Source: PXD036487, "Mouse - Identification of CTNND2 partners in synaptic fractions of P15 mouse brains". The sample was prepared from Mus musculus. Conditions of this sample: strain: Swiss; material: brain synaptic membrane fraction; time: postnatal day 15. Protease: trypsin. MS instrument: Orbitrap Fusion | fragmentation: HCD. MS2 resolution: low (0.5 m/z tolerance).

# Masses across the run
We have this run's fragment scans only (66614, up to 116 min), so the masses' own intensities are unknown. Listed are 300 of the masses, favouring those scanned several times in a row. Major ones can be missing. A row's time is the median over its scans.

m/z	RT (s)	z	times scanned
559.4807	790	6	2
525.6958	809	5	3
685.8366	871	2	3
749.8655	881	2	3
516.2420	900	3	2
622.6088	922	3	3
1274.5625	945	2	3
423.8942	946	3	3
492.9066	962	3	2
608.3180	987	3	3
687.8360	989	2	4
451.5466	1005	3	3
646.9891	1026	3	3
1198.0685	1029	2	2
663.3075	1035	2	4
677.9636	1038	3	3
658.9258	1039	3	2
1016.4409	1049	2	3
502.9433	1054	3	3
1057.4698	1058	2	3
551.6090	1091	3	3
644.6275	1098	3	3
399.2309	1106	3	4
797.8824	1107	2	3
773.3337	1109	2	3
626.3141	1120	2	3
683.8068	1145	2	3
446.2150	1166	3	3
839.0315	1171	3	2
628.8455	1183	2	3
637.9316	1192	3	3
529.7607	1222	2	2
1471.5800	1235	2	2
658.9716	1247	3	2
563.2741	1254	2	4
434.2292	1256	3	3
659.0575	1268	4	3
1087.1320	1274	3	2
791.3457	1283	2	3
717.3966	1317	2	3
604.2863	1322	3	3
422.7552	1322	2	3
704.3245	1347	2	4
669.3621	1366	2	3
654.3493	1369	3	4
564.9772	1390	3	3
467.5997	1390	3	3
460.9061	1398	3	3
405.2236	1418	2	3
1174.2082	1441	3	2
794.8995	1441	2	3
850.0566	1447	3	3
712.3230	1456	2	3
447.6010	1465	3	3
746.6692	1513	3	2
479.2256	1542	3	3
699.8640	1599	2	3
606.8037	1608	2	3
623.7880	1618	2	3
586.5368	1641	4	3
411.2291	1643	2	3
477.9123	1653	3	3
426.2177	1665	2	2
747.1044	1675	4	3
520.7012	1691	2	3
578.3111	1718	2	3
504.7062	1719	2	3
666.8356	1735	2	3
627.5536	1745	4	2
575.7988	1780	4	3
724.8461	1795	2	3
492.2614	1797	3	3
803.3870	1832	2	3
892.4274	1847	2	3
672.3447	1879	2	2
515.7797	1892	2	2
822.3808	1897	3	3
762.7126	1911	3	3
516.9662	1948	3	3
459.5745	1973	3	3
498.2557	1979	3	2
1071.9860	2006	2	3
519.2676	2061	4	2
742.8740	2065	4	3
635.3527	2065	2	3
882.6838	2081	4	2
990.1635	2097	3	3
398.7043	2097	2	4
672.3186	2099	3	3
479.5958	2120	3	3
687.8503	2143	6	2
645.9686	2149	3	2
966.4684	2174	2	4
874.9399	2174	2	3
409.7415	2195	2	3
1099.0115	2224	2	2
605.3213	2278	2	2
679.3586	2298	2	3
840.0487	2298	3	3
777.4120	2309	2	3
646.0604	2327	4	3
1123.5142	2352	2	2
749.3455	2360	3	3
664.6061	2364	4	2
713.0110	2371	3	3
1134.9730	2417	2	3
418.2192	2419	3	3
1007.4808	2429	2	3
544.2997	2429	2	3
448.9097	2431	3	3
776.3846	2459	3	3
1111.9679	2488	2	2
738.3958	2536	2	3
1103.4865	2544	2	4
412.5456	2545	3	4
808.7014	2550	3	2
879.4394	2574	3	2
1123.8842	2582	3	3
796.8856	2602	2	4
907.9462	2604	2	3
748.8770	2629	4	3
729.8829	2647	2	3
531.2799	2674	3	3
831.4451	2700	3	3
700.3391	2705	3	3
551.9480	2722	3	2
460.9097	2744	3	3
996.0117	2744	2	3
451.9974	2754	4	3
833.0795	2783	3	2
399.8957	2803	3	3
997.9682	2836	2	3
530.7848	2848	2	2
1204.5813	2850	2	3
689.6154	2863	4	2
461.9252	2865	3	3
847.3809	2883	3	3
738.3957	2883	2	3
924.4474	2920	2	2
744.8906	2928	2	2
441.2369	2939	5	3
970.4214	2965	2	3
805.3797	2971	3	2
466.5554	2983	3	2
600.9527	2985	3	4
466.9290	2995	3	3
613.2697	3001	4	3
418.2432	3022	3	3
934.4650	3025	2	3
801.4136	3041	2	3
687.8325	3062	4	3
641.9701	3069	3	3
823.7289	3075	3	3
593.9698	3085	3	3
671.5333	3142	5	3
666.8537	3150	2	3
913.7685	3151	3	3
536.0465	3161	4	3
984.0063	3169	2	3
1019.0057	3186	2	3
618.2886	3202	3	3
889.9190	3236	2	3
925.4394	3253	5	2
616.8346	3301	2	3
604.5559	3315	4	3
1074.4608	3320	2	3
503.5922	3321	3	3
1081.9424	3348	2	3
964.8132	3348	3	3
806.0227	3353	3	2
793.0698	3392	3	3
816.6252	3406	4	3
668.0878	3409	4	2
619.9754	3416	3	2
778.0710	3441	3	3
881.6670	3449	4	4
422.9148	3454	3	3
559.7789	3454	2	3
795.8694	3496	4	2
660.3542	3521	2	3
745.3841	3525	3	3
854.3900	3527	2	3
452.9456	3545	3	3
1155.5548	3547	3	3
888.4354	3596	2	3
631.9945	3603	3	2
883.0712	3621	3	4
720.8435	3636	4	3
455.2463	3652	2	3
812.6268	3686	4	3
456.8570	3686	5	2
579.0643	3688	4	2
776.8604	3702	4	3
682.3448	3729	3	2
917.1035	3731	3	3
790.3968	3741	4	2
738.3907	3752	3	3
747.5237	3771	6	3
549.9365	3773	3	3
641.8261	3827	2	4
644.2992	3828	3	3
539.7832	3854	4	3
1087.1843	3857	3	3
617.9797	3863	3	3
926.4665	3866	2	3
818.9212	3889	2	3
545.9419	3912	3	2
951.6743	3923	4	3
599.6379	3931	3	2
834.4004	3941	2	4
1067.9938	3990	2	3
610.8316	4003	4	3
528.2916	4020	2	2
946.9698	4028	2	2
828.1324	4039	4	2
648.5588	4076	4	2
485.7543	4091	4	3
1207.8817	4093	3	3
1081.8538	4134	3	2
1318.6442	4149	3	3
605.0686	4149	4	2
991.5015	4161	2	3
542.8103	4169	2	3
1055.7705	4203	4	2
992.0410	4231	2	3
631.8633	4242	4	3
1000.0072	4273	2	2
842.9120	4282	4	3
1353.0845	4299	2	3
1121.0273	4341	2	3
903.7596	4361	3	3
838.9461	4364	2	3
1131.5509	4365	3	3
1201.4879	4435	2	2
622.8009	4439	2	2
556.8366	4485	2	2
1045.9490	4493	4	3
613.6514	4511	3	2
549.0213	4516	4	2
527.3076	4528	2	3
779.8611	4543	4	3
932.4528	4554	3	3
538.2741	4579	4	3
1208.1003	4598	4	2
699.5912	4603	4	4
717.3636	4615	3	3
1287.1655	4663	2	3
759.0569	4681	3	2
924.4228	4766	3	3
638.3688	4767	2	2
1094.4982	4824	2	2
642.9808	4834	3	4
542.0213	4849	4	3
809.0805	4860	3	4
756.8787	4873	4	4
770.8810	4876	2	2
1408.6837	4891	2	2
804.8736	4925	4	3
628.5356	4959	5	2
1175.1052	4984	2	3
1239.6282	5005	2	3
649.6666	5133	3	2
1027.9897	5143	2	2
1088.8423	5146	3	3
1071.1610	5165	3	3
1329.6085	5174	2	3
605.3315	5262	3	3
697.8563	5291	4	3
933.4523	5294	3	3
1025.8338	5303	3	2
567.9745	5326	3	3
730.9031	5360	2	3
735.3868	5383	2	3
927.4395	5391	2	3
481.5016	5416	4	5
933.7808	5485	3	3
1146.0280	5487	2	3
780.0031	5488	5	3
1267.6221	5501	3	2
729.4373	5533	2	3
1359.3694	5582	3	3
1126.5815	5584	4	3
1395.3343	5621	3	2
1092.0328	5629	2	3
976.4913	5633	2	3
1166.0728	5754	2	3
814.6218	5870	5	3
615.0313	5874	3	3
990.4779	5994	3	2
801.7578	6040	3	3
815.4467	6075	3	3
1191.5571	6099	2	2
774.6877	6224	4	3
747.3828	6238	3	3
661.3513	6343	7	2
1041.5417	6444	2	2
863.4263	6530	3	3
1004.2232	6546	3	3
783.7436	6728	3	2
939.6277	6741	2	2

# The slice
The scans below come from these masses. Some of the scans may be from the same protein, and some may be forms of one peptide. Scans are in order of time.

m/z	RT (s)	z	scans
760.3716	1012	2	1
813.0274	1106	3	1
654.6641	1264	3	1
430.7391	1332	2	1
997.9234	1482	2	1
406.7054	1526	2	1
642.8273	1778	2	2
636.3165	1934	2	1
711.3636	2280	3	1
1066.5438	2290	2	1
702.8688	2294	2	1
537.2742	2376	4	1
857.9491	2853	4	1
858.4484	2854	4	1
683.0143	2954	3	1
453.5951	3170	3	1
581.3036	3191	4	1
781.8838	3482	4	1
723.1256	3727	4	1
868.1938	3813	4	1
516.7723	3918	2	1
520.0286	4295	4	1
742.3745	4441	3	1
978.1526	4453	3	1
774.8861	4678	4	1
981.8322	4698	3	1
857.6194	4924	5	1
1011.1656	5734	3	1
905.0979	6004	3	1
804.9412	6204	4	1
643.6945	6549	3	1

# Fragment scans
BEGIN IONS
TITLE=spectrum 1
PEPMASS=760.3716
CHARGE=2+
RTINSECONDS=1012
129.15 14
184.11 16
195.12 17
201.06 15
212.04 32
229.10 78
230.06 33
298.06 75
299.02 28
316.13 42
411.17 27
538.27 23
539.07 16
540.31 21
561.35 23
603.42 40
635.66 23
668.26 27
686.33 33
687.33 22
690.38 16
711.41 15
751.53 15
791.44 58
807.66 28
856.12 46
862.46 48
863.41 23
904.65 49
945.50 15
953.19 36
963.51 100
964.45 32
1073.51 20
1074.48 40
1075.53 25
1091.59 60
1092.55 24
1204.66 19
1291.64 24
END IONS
Leading candidate: NNSLQTATENTQAK [confident]
Peaks accounted for:
| m/z | ion |
|---|---|
| 129.15 | y1-H2O |
| 201.06 | a2 or y2-NH3 |
| 212.04 | b2-NH3 |
| 229.10 | b2 |
| 298.06 | b3-H2O |
| 316.13 | b3 |
| 411.17 | b4-H2O |
| 540.31 | b5-NH3 |
| 561.35 | y5 |
| 690.38 | y6 |
| 711.41 | b7-H2O |
| 751.53 | p-H2O(2+) |
| 791.44 | y7 |
| 862.46 | y8 |
| 863.41 | y8 13C |
| 945.50 | y9-H2O |
| 963.51 | y9 |
| 964.45 | y9 13C |
| 1073.51 | b10 |
| 1091.59 | y10 |
| 1092.55 | y10 13C |
| 1204.66 | y11 |
| 1291.64 | y12 |

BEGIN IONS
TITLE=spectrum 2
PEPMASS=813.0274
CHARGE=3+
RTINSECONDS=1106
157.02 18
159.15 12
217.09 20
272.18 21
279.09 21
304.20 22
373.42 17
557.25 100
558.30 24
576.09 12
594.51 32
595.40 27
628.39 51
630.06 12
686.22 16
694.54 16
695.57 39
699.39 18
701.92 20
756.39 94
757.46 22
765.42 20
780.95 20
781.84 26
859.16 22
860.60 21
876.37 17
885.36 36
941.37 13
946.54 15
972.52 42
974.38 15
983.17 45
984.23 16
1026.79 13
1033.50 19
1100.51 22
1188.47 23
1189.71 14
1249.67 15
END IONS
Leading candidate: GTQRSDVDSSSESESEGAAPSTPR [confident]
Peaks accounted for:
| m/z | ion |
|---|---|
| 157.02 | y1-H2O |
| 159.15 | b2 |
| 272.18 | y2 |
| 279.09 | y5(2+) |
| 557.25 | y5 |
| 558.30 | y5 13C |
| 594.51 | y12(2+) |
| 628.39 | y6 |
| 699.39 | y7 |
| 756.39 | y8 |
| 757.46 | y8 13C |
| 780.95 | y16-H2O(2+) |
| 859.16 | b8 |
| 885.36 | y9 |
| 941.37 | b19(2+) |
| 946.54 | b9 |
| 972.52 | y10 |
| 1033.50 | b10 |
| 1188.47 | y12 |
| 1249.67 | b12 |

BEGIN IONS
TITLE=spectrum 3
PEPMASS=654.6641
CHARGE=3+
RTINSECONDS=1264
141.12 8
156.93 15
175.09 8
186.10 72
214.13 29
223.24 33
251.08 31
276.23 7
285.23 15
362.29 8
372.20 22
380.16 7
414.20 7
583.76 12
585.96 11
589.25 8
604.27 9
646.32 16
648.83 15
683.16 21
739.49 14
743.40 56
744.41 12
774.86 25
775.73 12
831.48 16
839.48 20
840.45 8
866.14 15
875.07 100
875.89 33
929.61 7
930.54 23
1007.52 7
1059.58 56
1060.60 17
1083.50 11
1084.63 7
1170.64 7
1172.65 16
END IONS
Leading candidate: NVAEALGHSPKDPGGGGGSVR [confident]
Peaks accounted for:
| m/z | ion |
|---|---|
| 175.09 | y1 |
| 186.10 | a2 |
| 214.13 | b2 |
| 285.23 | b3 |
| 362.29 | y12(3+) |
| 372.20 | y9(2+) |
| 414.20 | b4 |
| 583.76 | y19(3+) |
| 585.96 | y13(2+) |
| 589.25 | y7 |
| 646.32 | y8 |
| 648.83 | p-H2O(3+) |
| 683.16 | y15(2+) |
| 739.49 | y16(2+) |
| 743.40 | y9 |
| 774.86 | y17(2+) |
| 839.48 | y18(2+) |
| 866.14 | y19-H2O(2+) |
| 875.07 | y19(2+) |
| 1083.50 | y12 |
| 1084.63 | y12 13C |
| 1170.64 | y13 |

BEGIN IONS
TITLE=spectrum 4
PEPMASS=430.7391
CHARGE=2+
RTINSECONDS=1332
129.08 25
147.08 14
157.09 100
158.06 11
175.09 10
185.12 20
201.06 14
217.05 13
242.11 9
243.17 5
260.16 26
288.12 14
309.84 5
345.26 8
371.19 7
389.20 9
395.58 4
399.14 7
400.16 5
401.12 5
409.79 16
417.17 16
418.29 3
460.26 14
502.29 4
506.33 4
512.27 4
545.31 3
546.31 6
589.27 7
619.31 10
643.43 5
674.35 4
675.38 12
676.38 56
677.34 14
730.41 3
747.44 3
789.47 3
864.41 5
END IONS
Leading candidate: ALSEAELK [confident]
Peaks accounted for:
| m/z | ion |
|---|---|
| 129.08 | y1-H2O |
| 147.08 | y1 |
| 157.09 | a2 |
| 185.12 | b2 |
| 242.11 | y2-H2O |
| 260.16 | y2 |
| 371.19 | y3-H2O |
| 389.20 | y3 |
| 460.26 | y4 |
| 589.27 | y5 |
| 676.38 | y6 |
| 677.34 | y6 13C |
| 789.47 | y7 |

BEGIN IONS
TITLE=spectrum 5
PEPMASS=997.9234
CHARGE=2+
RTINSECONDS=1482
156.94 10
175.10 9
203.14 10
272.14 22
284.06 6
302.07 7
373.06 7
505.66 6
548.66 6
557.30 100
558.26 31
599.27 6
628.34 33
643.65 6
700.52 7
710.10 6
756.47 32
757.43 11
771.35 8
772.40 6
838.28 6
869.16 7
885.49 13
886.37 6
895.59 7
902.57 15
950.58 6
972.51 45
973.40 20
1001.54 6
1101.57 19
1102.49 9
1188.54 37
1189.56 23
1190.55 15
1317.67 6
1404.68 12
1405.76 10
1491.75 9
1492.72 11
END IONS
Against scan 2, this peptide measures about 442.23 Da lighter. The peaks in common include scan 2's y2, y5, y6, y8, y9, y10 and y12.
Leading candidate: SDVDSSSESESEGAAPSTPR [confident]
Peaks accounted for:
| m/z | ion |
|---|---|
| 175.10 | a2 or y1 |
| 203.14 | b2 |
| 272.14 | y2 |
| 284.06 | b3-H2O |
| 302.07 | b3 |
| 557.30 | y5 |
| 558.26 | y5 13C |
| 628.34 | y6 |
| 756.47 | y8 |
| 757.43 | y8 13C |
| 885.49 | y9 |
| 886.37 | y9 13C |
| 972.51 | y10 |
| 973.40 | y10 13C |
| 1101.57 | y11 |
| 1102.49 | y11 13C |
| 1188.54 | y12 |
| 1189.56 | y12 13C |
| 1317.67 | y13 |
| 1404.68 | y14 |
| 1405.76 | y14 13C |
| 1491.75 | y15 |

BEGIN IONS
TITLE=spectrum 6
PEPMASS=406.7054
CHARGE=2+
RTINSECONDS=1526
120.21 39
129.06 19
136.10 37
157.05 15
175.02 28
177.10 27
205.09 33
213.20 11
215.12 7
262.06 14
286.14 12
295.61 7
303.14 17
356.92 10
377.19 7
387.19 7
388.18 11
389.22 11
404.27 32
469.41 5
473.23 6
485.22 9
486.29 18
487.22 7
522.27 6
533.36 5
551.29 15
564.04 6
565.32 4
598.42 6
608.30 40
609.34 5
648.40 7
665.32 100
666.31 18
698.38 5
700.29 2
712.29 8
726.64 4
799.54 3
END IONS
Leading candidate: FGGFTGAR [confident]
Peaks accounted for:
| m/z | ion |
|---|---|
| 157.05 | y1-H2O |
| 175.02 | y1 |
| 177.10 | a2 |
| 205.09 | b2 |
| 262.06 | b3 |
| 286.14 | y3-NH3 |
| 295.61 | y6-H2O(2+) |
| 303.14 | y3 |
| 387.19 | y4-NH3 |
| 404.27 | y4 |
| 533.36 | y5-H2O |
| 551.29 | y5 |
| 608.30 | y6 |
| 609.34 | y6 13C |
| 648.40 | y7-NH3 |
| 665.32 | y7 |
| 666.31 | y7 13C |

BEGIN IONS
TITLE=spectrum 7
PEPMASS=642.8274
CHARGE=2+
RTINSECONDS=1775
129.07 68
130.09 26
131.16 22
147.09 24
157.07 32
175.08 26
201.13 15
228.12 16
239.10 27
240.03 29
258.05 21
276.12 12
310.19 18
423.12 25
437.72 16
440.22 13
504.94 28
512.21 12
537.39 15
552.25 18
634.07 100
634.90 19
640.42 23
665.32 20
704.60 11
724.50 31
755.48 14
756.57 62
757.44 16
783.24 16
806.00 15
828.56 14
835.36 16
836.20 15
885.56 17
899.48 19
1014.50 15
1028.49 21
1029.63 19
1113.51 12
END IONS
Leading candidate: QKEAYLEFEK [confident]
Peaks accounted for:
| m/z | ion |
|---|---|
| 129.07 | y1-H2O |
| 147.09 | y1 |
| 239.10 | b2-H2O |
| 240.03 | b2-NH3 |
| 258.05 | y2-H2O |
| 276.12 | y2 |
| 423.12 | y3 |
| 440.22 | b4-NH3 |
| 552.25 | y4 |
| 634.07 | p-H2O(2+) |
| 665.32 | y5 |
| 899.48 | y7 |
| 1028.49 | y8 |

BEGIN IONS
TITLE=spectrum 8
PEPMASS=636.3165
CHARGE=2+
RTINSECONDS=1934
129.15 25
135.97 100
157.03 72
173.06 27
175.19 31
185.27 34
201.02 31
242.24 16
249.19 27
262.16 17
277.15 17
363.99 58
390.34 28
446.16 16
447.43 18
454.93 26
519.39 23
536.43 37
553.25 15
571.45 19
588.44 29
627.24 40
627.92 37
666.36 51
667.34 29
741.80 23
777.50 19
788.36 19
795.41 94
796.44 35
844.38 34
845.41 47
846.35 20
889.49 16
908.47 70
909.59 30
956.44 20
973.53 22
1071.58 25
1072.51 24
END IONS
Leading candidate: EAYLEFEKSR [confident]
Peaks accounted for:
| m/z | ion |
|---|---|
| 135.97 | imm Y |
| 157.03 | y1-H2O |
| 173.06 | a2 |
| 175.19 | y1 |
| 201.02 | b2 |
| 262.16 | y2 |
| 390.34 | y3 |
| 454.93 | y7(2+) |
| 519.39 | y4 |
| 536.43 | y8(2+) |
| 627.24 | p-H2O(2+) |
| 666.36 | y5 |
| 777.50 | y6-H2O |
| 795.41 | y6 |
| 796.44 | y6 13C |
| 908.47 | y7 |
| 909.59 | y7 13C |
| 1071.58 | y8 |

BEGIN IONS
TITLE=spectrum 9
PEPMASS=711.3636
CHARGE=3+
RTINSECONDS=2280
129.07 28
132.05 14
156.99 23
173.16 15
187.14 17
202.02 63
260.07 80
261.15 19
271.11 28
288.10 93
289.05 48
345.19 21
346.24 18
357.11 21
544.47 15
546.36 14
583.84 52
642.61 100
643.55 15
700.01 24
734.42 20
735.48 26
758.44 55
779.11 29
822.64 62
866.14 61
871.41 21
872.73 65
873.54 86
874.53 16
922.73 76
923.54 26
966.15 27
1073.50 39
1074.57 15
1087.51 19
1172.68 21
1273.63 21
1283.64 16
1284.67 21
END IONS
Leading candidate: SNSLSEQLTVNSNPDTVKAK [confident]
Peaks accounted for:
| m/z | ion |
|---|---|
| 129.07 | y1-H2O |
| 202.02 | b2 |
| 271.11 | b3-H2O |
| 346.24 | y3 |
| 546.36 | y5 |
| 758.44 | y7 |
| 822.64 | y15(2+) |
| 866.14 | y16(2+) |
| 922.73 | y17(2+) |
| 966.15 | y18(2+) |
| 1073.50 | y10 |
| 1074.57 | y10 13C |
| 1172.68 | y11 |
| 1273.63 | y12 |

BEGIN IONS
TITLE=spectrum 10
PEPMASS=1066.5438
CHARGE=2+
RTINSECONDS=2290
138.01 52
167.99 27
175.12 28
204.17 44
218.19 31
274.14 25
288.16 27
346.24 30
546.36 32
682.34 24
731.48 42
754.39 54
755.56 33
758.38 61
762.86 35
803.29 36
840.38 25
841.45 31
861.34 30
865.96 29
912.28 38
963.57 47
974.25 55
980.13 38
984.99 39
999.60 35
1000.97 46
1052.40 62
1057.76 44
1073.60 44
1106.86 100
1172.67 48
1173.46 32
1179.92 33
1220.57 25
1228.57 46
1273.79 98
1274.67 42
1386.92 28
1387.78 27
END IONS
The same neutral mass as scan 9, at another charge and at about the same time. Recurring here: scan 9's y3, y5, y7, y10, y11, y12 and y16(2+).
Leading candidate: SNSLSEQLTVNSNPDTVKAK [confident]
Peaks accounted for:
| m/z | ion |
|---|---|
| 218.19 | y2 |
| 346.24 | y3 |
| 546.36 | y5 |
| 758.38 | y7 |
| 841.45 | b8-H2O |
| 865.96 | y16(2+) |
| 1057.76 | p-H2O(2+) |
| 1073.60 | y10 |
| 1172.67 | y11 |
| 1273.79 | y12 |
| 1274.67 | y12 13C |
| 1386.92 | y13 |
| 1387.78 | y13 13C |

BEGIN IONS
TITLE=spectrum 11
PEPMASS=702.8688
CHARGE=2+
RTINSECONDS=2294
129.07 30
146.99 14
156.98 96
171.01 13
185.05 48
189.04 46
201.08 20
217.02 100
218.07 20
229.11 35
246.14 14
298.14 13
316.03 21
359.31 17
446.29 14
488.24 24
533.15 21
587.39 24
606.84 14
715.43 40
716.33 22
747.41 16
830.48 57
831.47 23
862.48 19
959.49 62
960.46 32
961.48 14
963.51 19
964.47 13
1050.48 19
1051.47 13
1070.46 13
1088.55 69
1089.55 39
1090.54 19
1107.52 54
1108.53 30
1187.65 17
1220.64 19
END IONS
Leading candidate: LALGSTDTLSNGQK [confident]
Peaks accounted for:
| m/z | ion |
|---|---|
| 129.07 | y1-H2O |
| 146.99 | y1 |
| 156.98 | a2 |
| 185.05 | b2 |
| 298.14 | b3 |
| 446.29 | y4 |
| 533.15 | y5 |
| 747.41 | y7 |
| 862.48 | y8 |
| 959.49 | b10 |
| 960.46 | b10 13C |
| 963.51 | y9 |
| 964.47 | y9 13C |
| 1050.48 | y10 |
| 1051.47 | y10 13C |
| 1107.52 | y11 |
| 1108.53 | y11 13C |
| 1220.64 | y12 |

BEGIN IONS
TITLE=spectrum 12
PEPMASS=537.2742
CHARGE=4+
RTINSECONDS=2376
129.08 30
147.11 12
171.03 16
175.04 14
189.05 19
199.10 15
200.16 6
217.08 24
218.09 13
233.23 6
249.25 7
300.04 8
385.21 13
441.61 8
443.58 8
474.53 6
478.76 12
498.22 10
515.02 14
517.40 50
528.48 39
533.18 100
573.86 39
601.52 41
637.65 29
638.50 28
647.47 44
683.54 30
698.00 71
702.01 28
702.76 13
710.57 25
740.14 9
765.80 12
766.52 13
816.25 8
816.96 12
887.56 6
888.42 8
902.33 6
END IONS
Leading candidate: QSEGLTKEYDRLLEEHAK [confident]
Peaks accounted for:
| m/z | ion |
|---|---|
| 129.08 | y1-H2O |
| 147.11 | y1 |
| 199.10 | b2-NH3 |
| 385.21 | b4-NH3 |
| 474.53 | b12(3+) |
| 498.22 | b5-NH3 or y8(2+) |
| 601.52 | y15(3+) |
| 637.65 | y10(2+) |
| 702.01 | y11(2+) or b12-H2O(2+) |
| 765.80 | y12(2+) |
| 816.25 | y13(2+) |
| 887.56 | b15-H2O(2+) |

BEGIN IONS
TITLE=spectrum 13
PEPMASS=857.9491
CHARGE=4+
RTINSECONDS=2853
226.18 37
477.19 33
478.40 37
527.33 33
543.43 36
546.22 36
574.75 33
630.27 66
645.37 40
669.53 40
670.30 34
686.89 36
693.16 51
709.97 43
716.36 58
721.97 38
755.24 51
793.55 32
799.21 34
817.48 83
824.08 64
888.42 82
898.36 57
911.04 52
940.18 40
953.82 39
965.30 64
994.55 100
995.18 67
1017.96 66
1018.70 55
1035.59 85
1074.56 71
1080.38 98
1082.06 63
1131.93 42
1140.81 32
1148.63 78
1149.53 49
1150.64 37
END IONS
Leading candidate: KGQGTAAGNQTAPKPAPATTGTSSVLFATAVHAYR isolated at M+1 [probable]
Peaks accounted for:
| m/z | ion |
|---|---|
| 543.43 | b12(2+) or b6 |
| 546.22 | y4 |
| 645.37 | y5 |
| 716.36 | y6 |
| 817.48 | y7 |
| 824.08 | b18(2+) |
| 888.42 | y8 |
| 953.82 | b21(2+) |
| 1035.59 | y9 |
| 1140.81 | b25(2+) |
| 1148.63 | y10 |
| 1149.53 | y10 13C |

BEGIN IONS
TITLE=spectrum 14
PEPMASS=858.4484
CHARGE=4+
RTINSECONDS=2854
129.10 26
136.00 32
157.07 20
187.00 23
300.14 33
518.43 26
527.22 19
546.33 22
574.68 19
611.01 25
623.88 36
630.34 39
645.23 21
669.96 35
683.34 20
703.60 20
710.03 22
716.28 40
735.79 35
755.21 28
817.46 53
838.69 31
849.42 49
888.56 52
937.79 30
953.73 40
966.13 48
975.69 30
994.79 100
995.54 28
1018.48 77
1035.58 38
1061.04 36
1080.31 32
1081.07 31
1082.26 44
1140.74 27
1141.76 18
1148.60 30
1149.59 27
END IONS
Leading candidate: KGQGTAAGNQTAPKPAPATTGTSSVLFATAVHAYR isolated at M+3 [likely]
Peaks accounted for:
| m/z | ion |
|---|---|
| 136.00 | imm Y |
| 157.07 | y1-H2O |
| 518.43 | y9(2+) |
| 546.33 | y4 |
| 645.23 | y5 |
| 669.96 | b22(3+) |
| 716.28 | y6 |
| 817.46 | y7 |
| 888.56 | y8 |
| 953.73 | b21(2+) |
| 975.69 | y19(2+) |
| 1035.58 | y9 |
| 1140.74 | b25(2+) |
| 1148.60 | y10 |
| 1149.59 | y10 13C |

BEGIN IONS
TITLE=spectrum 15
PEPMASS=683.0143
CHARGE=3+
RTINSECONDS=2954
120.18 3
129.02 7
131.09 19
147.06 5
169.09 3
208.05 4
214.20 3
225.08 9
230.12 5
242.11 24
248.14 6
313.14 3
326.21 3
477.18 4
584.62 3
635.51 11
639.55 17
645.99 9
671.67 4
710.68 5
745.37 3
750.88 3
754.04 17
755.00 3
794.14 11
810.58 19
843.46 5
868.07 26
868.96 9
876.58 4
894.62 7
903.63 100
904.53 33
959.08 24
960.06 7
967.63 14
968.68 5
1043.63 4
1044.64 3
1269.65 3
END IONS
Leading candidate: LQADLSELREASEQTQTK [confident]
Peaks accounted for:
| m/z | ion |
|---|---|
| 129.02 | y1-H2O |
| 147.06 | y1 |
| 214.20 | a2 |
| 225.08 | b2-NH3 |
| 230.12 | y2-H2O |
| 242.11 | b2 |
| 248.14 | y2 |
| 313.14 | b3 |
| 477.18 | y4 |
| 639.55 | y17-H2O(3+) |
| 645.99 | y11(2+) |
| 710.68 | y12(2+) |
| 754.04 | y13(2+) |
| 810.58 | y14(2+) |
| 868.07 | y15(2+) |
| 894.62 | y16-H2O(2+) |
| 903.63 | y16(2+) |
| 967.63 | y17(2+) |

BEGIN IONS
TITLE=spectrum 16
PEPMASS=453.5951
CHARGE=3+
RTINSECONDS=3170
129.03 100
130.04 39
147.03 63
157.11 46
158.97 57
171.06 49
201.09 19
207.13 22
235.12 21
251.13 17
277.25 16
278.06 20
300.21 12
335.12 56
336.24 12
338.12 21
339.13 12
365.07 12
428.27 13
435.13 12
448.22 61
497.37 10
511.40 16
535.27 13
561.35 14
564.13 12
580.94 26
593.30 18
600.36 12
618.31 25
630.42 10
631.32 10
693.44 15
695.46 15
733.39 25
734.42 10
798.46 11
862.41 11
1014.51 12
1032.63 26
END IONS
Leading candidate: VVKGLEDGLLGMK [confident]
Peaks accounted for:
| m/z | ion |
|---|---|
| 129.03 | y1-H2O |
| 147.03 | y1 |
| 171.06 | a2 |
| 278.06 | y2 |
| 335.12 | y3 |
| 448.22 | y4 |
| 497.37 | b5 |
| 561.35 | y5 |
| 580.94 | y11(2+) |
| 618.31 | y6 |
| 630.42 | y12(2+) |
| 733.39 | y7 |
| 734.42 | y7 13C |
| 798.46 | b8 |
| 862.41 | y8 |
| 1014.51 | y10-H2O |
| 1032.63 | y10 |

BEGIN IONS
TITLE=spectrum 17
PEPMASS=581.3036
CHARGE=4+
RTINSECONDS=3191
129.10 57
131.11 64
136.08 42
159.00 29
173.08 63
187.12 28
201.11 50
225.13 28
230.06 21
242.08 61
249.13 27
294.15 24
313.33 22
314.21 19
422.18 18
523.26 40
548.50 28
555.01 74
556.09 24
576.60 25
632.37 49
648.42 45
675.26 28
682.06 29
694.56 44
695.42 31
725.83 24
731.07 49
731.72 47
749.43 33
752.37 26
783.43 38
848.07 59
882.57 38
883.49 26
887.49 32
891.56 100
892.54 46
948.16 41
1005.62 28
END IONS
Compared with scan 15, this peptide measures about 275.16 Da heavier. Recurring here: that scan's b2 and b3. Shifted by that mass, divided by the ion's charge: scan 15's y1 to 422.18 (y3 here), y2 to 523.26 (y4 here), y4 to 752.37 (y6 here), y11(2+) to 783.43 (y13(2+) here), y12(2+) to 848.07 (y14(2+) here).
Leading candidate: LQADLSELREASEQTQTKFK [confident]
Peaks accounted for:
| m/z | ion |
|---|---|
| 129.10 | y1-H2O |
| 225.13 | b2-NH3 |
| 242.08 | b2 |
| 294.15 | y2 |
| 313.33 | b3 |
| 422.18 | y3 |
| 523.26 | y4 |
| 632.37 | y16(3+) |
| 694.56 | y18(3+) |
| 752.37 | y6 |
| 783.43 | y13(2+) |
| 848.07 | y14(2+) |
| 891.56 | y15(2+) |
| 948.16 | y16(2+) |
| 1005.62 | y17(2+) |

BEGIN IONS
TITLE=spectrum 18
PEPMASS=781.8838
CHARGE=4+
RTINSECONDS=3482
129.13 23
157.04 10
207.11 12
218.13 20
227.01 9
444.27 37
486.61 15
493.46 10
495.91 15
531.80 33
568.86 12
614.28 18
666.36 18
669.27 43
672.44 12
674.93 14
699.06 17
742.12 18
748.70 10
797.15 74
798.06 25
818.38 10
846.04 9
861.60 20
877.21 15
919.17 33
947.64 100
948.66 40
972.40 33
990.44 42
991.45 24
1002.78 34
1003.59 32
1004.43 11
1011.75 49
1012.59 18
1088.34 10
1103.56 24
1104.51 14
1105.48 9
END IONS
Leading candidate: SFSMHDLTAIQGDEPVGHRPYQTLPEAK [probable]
Peaks accounted for:
| m/z | ion |
|---|---|
| 129.13 | y1-H2O |
| 207.11 | a2 |
| 218.13 | y2 |
| 444.27 | y4 |
| 495.91 | b9(2+) |
| 531.80 | y14(3+) |
| 674.93 | y18(3+) |
| 699.06 | y12(2+) |
| 748.70 | y13(2+) |
| 797.15 | y14(2+) |
| 818.38 | b7 |
| 846.04 | y23(3+) |
| 861.60 | y15(2+) |
| 919.17 | y16(2+) |
| 947.64 | y17(2+) |
| 972.40 | b9-H2O |
| 990.44 | b9 |
| 991.45 | b9 13C |
| 1011.75 | y18(2+) |
| 1088.34 | b20(2+) |
| 1103.56 | b10 or y20(2+) |

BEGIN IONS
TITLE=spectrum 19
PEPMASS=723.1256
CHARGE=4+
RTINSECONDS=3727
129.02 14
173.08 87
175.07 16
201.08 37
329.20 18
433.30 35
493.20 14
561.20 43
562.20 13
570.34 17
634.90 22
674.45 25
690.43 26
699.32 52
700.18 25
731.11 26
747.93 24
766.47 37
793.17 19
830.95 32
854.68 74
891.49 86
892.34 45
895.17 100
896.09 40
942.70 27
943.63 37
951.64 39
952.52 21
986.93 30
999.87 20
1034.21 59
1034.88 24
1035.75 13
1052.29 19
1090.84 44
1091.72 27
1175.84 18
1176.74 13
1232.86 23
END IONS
Leading candidate: TVQPNGLLGEEHVREVATDGLLQGNSR [probable]
Peaks accounted for:
| m/z | ion |
|---|---|
| 173.08 | a2 |
| 175.07 | y1 |
| 201.08 | b2 |
| 329.20 | b3 |
| 433.30 | y4 |
| 561.20 | y5 |
| 562.20 | y5 13C |
| 674.45 | y6 |
| 854.68 | y24(3+) |
| 1034.21 | y19(2+) |
| 1052.29 | b20(2+) |
| 1090.84 | y20(2+) |
| 1175.84 | y22(2+) |
| 1232.86 | y23(2+) |

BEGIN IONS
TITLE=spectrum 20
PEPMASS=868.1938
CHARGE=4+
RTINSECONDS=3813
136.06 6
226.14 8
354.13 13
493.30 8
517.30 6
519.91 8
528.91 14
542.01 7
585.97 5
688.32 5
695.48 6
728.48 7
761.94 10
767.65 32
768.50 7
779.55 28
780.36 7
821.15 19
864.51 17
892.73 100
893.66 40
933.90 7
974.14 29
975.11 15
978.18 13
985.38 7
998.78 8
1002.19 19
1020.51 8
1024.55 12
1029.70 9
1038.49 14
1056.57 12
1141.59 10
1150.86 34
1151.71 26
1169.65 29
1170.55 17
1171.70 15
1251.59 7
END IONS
Leading candidate: SFREPAPAEALPQQYPEPAPAALCGPPPRAPSR isolated at M+1 [probable]
Peaks accounted for:
| m/z | ion |
|---|---|
| 136.06 | imm Y |
| 493.30 | b9(2+) |
| 528.91 | b10(2+) |
| 688.32 | b6 |
| 695.48 | y14(2+) |
| 761.94 | b14(2+) |
| 767.65 | y22(3+) |
| 779.55 | y16(2+) |
| 892.73 | y18(2+) |
| 974.14 | y19(2+) |
| 985.38 | b9 |
| 1020.51 | y10-NH3 |
| 1038.49 | b10-H2O or y20(2+) |
| 1056.57 | b10 |
| 1141.59 | a11 or y22-H2O(2+) |
| 1150.86 | y22(2+) or y11 |
| 1169.65 | b11 |
| 1170.55 | b11 13C |

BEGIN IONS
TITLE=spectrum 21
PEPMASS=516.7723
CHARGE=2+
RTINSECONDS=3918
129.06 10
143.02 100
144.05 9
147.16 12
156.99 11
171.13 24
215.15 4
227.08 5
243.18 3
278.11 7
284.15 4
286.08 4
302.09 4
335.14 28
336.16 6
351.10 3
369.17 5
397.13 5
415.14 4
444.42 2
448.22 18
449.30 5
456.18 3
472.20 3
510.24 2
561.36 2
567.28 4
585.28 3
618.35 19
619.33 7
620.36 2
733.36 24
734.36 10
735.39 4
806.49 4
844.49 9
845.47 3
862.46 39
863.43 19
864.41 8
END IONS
Relative to scan 16, the neutral mass is about 326.23 Da lighter. The peaks in common include scan 16's y1, y2, y3, y4, y5, y6, y7 and y8. Shifted by that mass: scan 16's b5 to 171.13 (b2 here), b8 to 472.20 (b5 here).
Leading candidate: GLEDGLLGMK [confident]
Peaks accounted for:
| m/z | ion |
|---|---|
| 129.06 | y1-H2O |
| 143.02 | a2 |
| 147.16 | y1 |
| 171.13 | b2 |
| 278.11 | y2 |
| 335.14 | y3 |
| 397.13 | b4-H2O |
| 415.14 | b4 |
| 448.22 | y4 |
| 449.30 | y4 13C |
| 472.20 | b5 |
| 561.36 | y5 |
| 567.28 | b6-H2O |
| 585.28 | b6 |
| 618.35 | y6 |
| 619.33 | y6 13C |
| 733.36 | y7 |
| 734.36 | y7 13C |
| 844.49 | y8-H2O |
| 862.46 | y8 |
| 863.43 | y8 13C |

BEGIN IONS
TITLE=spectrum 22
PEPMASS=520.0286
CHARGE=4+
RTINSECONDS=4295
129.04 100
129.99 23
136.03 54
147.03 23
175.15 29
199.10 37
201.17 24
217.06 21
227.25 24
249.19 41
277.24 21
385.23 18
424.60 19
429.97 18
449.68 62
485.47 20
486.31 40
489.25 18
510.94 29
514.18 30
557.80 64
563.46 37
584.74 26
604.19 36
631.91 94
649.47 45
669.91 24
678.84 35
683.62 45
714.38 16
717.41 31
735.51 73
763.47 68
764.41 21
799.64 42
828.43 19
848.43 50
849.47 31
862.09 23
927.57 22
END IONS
Leading candidate: ILKDIESSTEIMLDRWK [confident]
Peaks accounted for:
| m/z | ion |
|---|---|
| 129.04 | y1-H2O |
| 147.03 | y1 |
| 199.10 | a2 |
| 227.25 | b2 |
| 485.47 | b9-H2O(2+) |
| 489.25 | y3 |
| 604.19 | y4 |
| 683.62 | y11(2+) |
| 717.41 | y5 |
| 799.64 | b7 |
| 848.43 | y6 |
| 849.47 | y6 13C |
| 862.09 | y14(2+) |

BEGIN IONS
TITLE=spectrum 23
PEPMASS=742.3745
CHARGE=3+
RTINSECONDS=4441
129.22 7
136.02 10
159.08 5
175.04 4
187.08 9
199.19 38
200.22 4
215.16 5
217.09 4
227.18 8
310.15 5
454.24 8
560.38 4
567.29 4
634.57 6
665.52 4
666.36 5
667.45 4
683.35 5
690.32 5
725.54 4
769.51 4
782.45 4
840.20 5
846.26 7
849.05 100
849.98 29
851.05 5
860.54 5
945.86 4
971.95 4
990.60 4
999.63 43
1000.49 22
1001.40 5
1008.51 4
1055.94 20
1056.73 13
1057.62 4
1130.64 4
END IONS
Leading candidate: ILGEDPRWQDSNFVLGSYK isolated at M+1 [probable]
Peaks accounted for:
| m/z | ion |
|---|---|
| 136.02 | imm Y |
| 159.08 | imm W |
| 199.19 | a2 |
| 227.18 | b2 |
| 310.15 | y2 |
| 454.24 | y4 |
| 567.29 | y5 |
| 666.36 | y6 |
| 849.05 | y14(2+) |
| 990.60 | y17-H2O(2+) |
| 999.63 | y17(2+) |
| 1055.94 | y18(2+) |

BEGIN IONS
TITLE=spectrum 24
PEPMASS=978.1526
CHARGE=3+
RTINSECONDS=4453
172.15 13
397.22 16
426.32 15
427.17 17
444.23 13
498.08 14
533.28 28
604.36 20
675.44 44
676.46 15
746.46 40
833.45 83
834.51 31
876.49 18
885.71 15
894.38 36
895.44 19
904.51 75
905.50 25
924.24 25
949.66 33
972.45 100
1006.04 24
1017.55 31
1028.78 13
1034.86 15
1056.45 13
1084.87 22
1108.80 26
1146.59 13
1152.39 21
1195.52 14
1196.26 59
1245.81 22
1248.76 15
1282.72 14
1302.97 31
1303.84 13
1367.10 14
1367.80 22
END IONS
Leading candidate: QAEDVSSSGPRETLLDTELASAAAGTSLR [confident]
Peaks accounted for:
| m/z | ion |
|---|---|
| 172.15 | a2 |
| 427.17 | b4-NH3 |
| 444.23 | b4 |
| 533.28 | y5 |
| 604.36 | y6 |
| 675.44 | y7 |
| 676.46 | y7 13C |
| 746.46 | y8 |
| 833.45 | y9 |
| 834.51 | y9 13C |
| 894.38 | b17(2+) |
| 904.51 | y10 |
| 905.50 | y10 13C |
| 949.66 | b18-H2O(2+) |
| 972.45 | p-H2O(3+) |
| 1006.04 | b19-H2O(2+) |
| 1017.55 | y11 |
| 1108.80 | y22(2+) |
| 1146.59 | y12 |
| 1152.39 | y23(2+) |
| 1195.52 | y24(2+) |
| 1302.97 | y26(2+) |
| 1367.10 | y27(2+) |

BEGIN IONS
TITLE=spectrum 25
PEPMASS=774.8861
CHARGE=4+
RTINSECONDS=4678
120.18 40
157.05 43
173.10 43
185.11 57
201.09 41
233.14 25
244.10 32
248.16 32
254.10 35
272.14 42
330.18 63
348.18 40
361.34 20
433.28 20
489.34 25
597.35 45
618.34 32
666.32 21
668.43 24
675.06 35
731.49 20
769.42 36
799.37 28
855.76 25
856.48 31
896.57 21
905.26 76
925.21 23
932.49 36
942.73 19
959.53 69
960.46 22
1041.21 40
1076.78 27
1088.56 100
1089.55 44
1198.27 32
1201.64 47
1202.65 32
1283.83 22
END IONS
Leading candidate: LASLFGLDQATMGHGNEFFQYTAPKQPK [confident]
Peaks accounted for:
| m/z | ion |
|---|---|
| 120.18 | imm F |
| 157.05 | a2 |
| 185.11 | b2 |
| 244.10 | y2 |
| 254.10 | b3-H2O |
| 272.14 | b3 |
| 597.35 | y5 |
| 668.43 | y6 |
| 769.42 | y7 |
| 855.76 | y23(3+) |
| 896.57 | y15(2+) |
| 925.21 | y16(2+) |
| 932.49 | y8 |
| 942.73 | y25(3+) |
| 1041.21 | y18(2+) |
| 1076.78 | y19(2+) |
| 1198.27 | y21(2+) |

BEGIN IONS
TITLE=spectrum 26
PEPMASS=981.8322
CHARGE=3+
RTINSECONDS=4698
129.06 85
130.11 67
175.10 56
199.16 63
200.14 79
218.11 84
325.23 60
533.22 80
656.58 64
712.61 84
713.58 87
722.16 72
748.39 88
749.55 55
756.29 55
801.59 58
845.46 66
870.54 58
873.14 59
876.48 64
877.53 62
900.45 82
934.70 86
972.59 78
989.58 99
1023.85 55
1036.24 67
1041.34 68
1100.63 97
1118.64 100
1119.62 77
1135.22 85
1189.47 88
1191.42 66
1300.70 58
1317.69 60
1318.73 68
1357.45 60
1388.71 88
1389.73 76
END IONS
Leading candidate: ARVSTDQAAAEQLTLAQAELQSQWEAK [confident]
Peaks accounted for:
| m/z | ion |
|---|---|
| 129.06 | y1-H2O |
| 200.14 | a2 or y2-H2O |
| 218.11 | y2 |
| 533.22 | y4 |
| 722.16 | b14(2+) |
| 748.39 | y6 |
| 749.55 | y6 13C |
| 876.48 | y7 |
| 900.45 | b9 |
| 989.58 | y8 |
| 1100.63 | b11 |
| 1118.64 | y9 |
| 1119.62 | y9 13C |
| 1189.47 | y10 |
| 1317.69 | y11 |
| 1388.71 | y12 |
| 1389.73 | y12 13C |

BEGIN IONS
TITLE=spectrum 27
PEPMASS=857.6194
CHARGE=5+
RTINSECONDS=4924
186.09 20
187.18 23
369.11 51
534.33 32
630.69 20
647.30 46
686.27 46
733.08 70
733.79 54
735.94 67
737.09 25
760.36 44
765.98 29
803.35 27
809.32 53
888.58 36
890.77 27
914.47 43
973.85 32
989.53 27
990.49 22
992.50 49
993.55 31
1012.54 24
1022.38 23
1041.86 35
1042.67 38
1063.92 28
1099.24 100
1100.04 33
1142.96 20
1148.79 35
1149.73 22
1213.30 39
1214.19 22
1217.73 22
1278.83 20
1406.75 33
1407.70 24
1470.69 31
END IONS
Leading candidate: KNHEEEMRDLQNVSTGDVNVEMNAAPGVDLTQLLNNMR isolated at M+2 [likely]
Peaks accounted for:
| m/z | ion |
|---|---|
| 534.33 | y4 |
| 647.30 | y5 |
| 733.08 | b19(3+) |
| 735.94 | y13(2+) |
| 760.36 | y6 |
| 765.98 | b20(3+) |
| 809.32 | b21(3+) |
| 888.58 | y7 |
| 890.77 | b23(3+) |
| 914.47 | b24(3+) |
| 989.53 | y8 |
| 992.50 | b17(2+) |
| 1041.86 | b18(2+) |
| 1099.24 | b19(2+) |
| 1148.79 | b20(2+) |
| 1213.30 | b21(2+) |
| 1217.73 | y10 |
| 1278.83 | b22(2+) |
| 1406.75 | b25(2+) |
| 1470.69 | y13 |

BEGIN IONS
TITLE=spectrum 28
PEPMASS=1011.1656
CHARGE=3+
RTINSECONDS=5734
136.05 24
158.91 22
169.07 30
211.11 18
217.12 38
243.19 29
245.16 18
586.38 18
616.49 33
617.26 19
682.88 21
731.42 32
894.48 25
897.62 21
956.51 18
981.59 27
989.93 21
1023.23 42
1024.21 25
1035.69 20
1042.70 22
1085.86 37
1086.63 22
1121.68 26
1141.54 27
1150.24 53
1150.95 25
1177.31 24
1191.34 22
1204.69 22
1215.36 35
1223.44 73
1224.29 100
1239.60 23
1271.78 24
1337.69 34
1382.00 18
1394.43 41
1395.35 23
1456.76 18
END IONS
Leading candidate: IMNQVFQSLRGEFELEESYDGGTILR [probable]
Peaks accounted for:
| m/z | ion |
|---|---|
| 136.05 | imm Y |
| 217.12 | a2 |
| 245.16 | b2 |
| 586.38 | b5 |
| 616.49 | y6 |
| 731.42 | y7 |
| 894.48 | y8 |
| 981.59 | y9 |
| 1042.70 | y18(2+) |
| 1085.86 | y19(2+) |
| 1150.24 | y20(2+) |
| 1150.95 | b19(2+) |
| 1223.44 | y21(2+) |
| 1239.60 | y11 |
| 1394.43 | y24(2+) |

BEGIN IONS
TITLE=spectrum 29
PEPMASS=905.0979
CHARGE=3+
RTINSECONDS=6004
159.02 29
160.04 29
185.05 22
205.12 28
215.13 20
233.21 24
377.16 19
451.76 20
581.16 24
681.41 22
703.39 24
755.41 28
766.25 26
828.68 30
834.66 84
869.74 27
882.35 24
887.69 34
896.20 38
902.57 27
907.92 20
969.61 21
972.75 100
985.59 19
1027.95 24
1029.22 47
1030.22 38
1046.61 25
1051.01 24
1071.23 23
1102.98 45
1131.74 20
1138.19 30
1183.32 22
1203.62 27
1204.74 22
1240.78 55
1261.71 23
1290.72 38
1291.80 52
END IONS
Leading candidate: MTCGDFIGNLEGLN(+0.98)DGGDFPRELLK isolated at M+1 [possible] or MTCGDFIGNLEGLNDGGDFPRELLK isolated at M+2 [unlikely]
The extra dalton could be deamidation or an isotope peak.
Peaks accounted for (best match):
| m/z | ion |
|---|---|
| 205.12 | a2 |
| 215.13 | b2-H2O |
| 233.21 | b2 |
| 451.76 | y7(2+) |
| 681.41 | y12(2+) |
| 755.41 | y6 |
| 766.25 | y14(2+) |
| 887.69 | y16(2+) |
| 902.57 | y7 |
| 972.75 | y18(2+) |
| 1027.95 | b20(2+) |
| 1029.22 | y19(2+) |
| 1102.98 | y20(2+) |
| 1131.74 | y10 |
| 1240.78 | y23(2+) |

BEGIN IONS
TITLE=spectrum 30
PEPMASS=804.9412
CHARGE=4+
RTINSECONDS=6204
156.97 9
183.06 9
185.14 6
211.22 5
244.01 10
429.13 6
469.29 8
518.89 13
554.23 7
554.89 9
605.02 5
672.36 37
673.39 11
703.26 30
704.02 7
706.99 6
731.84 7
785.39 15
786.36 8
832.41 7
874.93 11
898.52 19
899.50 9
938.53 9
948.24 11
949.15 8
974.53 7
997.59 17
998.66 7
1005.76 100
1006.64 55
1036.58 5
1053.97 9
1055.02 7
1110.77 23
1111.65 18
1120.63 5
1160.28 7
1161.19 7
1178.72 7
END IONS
Leading candidate: ASRLEAPVLVAAPHSTFFDPIVLLPCDLPK [probable]
Peaks accounted for:
| m/z | ion |
|---|---|
| 244.01 | y2 |
| 469.29 | b9(2+) |
| 518.89 | b10(2+) |
| 672.36 | y6 |
| 673.39 | y6 13C |
| 703.26 | b20(3+) |
| 706.99 | b14(2+) |
| 785.39 | y7 |
| 786.36 | y7 13C |
| 874.93 | b17(2+) |
| 898.52 | y8 |
| 899.50 | y8 13C |
| 948.24 | b18(2+) |
| 997.59 | y9 |
| 998.66 | y9 13C |
| 1005.76 | b19(2+) |
| 1036.58 | b10 |
| 1053.97 | b20(2+) |
| 1110.77 | y10 or b21(2+) |
| 1160.28 | b22(2+) |
| 1178.72 | b12 |

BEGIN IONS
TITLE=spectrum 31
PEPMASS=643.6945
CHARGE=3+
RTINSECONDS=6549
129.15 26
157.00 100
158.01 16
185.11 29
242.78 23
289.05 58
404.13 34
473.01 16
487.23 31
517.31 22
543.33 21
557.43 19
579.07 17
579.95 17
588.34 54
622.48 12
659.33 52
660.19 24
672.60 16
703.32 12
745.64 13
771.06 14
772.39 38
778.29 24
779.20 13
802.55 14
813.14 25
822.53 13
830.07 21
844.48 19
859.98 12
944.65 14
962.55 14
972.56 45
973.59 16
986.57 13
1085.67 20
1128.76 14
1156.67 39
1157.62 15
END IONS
Leading candidate: GLVDFRNVALALAALDGGR isolated at M+1 [confident]
Peaks accounted for:
| m/z | ion |
|---|---|
| 289.05 | y3 |
| 404.13 | y4 |
| 487.23 | b9(2+) |
| 517.31 | y5 |
| 543.33 | b10(2+) |
| 579.07 | b11(2+) |
| 588.34 | y6 |
| 659.33 | y7 |
| 660.19 | y7 13C |
| 772.39 | y8 or y15(2+) |
| 802.55 | b7 |
| 830.07 | y16(2+) |
| 972.56 | b9 |
| 973.59 | b9 13C |
| 1085.67 | b10 |
| 1156.67 | b11 |
| 1157.62 | b11 13C |

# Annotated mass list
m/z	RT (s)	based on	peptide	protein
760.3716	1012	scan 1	NNSLQTATENTQAK	a variant or close relative of Fkbp15
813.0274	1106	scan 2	GTQRSDVDSSSESESEGAAPSTPR	Tcof1
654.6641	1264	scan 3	NVAEALGHSPKDPGGGGGSVR	Irf2bp1
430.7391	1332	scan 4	ALSEAELK	Psd
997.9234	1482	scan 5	SDVDSSSESESEGAAPSTPR	Tcof1
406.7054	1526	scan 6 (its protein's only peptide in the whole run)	FGGFTGAR	Pnoc (rests on one peptide)
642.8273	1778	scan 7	QKEAYLEFEK	Psd
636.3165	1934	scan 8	EAYLEFEKSR	Psd
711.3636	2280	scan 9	SNSLSEQLTVNSNPDTVKAK	Fkbp15
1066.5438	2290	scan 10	SNSLSEQLTVNSNPDTVKAK	Fkbp15
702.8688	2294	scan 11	LALGSTDTLSNGQK	Psd
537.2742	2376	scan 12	QSEGLTKEYDRLLEEHAK	Bcap31
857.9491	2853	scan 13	KGQGTAAGNQTAPKPAPATTGTSSVLFATAVHAYR isolated at M+1	Fkbp15
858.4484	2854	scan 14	KGQGTAAGNQTAPKPAPATTGTSSVLFATAVHAYR isolated at M+3 (uncertain)	Fkbp15, if the peptide is right
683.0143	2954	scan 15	LQADLSELREASEQTQTK	Fkbp15
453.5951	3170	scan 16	VVKGLEDGLLGMK	Fkbp15
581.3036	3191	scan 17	LQADLSELREASEQTQTKFK	Fkbp15
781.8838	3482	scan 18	SFSMHDLTAIQGDEPVGHRPYQTLPEAK	Reep3
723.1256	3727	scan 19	TVQPNGLLGEEHVREVATDGLLQGNSR	Fkbp15
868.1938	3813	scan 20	SFREPAPAEALPQQYPEPAPAALCGPPPRAPSR isolated at M+1	Irf2bp1
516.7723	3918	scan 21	GLEDGLLGMK	Fkbp15
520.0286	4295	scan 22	ILKDIESSTEIMLDRWK	Dgkb
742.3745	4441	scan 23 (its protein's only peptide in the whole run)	ILGEDPRWQDSNFVLGSYK isolated at M+1	Unkl (rests on one peptide)
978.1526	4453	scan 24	QAEDVSSSGPRETLLDTELASAAAGTSLR	Fkbp15
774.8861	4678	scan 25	LASLFGLDQATMGHGNEFFQYTAPKQPK	Fkbp15
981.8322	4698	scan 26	ARVSTDQAAAEQLTLAQAELQSQWEAK	Fkbp15
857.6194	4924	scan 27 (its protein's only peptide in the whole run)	KNHEEEMRDLQNVSTGDVNVEMNAAPGVDLTQLLNNMR isolated at M+2 (uncertain)	Krt10 (or a close relative), a contaminant, if the peptide is right (rests on one peptide)
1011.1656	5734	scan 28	IMNQVFQSLRGEFELEESYDGGTILR	Fkbp15
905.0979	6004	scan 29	MTCGDFIGNLEGLN(+0.98)DGGDFPRELLK isolated at M+1 (uncertain)	Psd
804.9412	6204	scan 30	ASRLEAPVLVAAPHSTFFDPIVLLPCDLPK	Lpcat4
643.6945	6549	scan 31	GLVDFRNVALALAALDGGR isolated at M+1	Lpcat4

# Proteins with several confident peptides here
- Scans 1, 9, 10, 13, 15, 16, 17, 19, 21, 24, 25, 26 and 28: 12 peptides of FK506-binding protein 15 (Fkbp15, Q6P9Q6) or of its close relatives. Scan 14 may belong here too.
- Scans 2 and 5: 2 peptides of Treacle protein (Tcof1, O08784). These scans cover residues 599-622 of its 1320 residues.
- Scans 3 and 20: 2 peptides of Interferon regulatory factor 2-binding protein 1 (Irf2bp1, Q8R3Y8). These scans cover residues 340-372 and 428-448 of its 584 residues.
- Scans 4, 7, 8, 11 and 29: 5 peptides of PH and SEC7 domain-containing protein 1 (Psd, Q5DTT2). These scans cover residues 539-552, 673-697, 807-814 and 940-951 of its 1024 residues.
- Scans 30 and 31: 2 peptides of Lysophospholipid acyltransferase LPCAT4 (Lpcat4, Q6NVG1). These scans cover residues 116-145 and 385-403 of its 524 residues.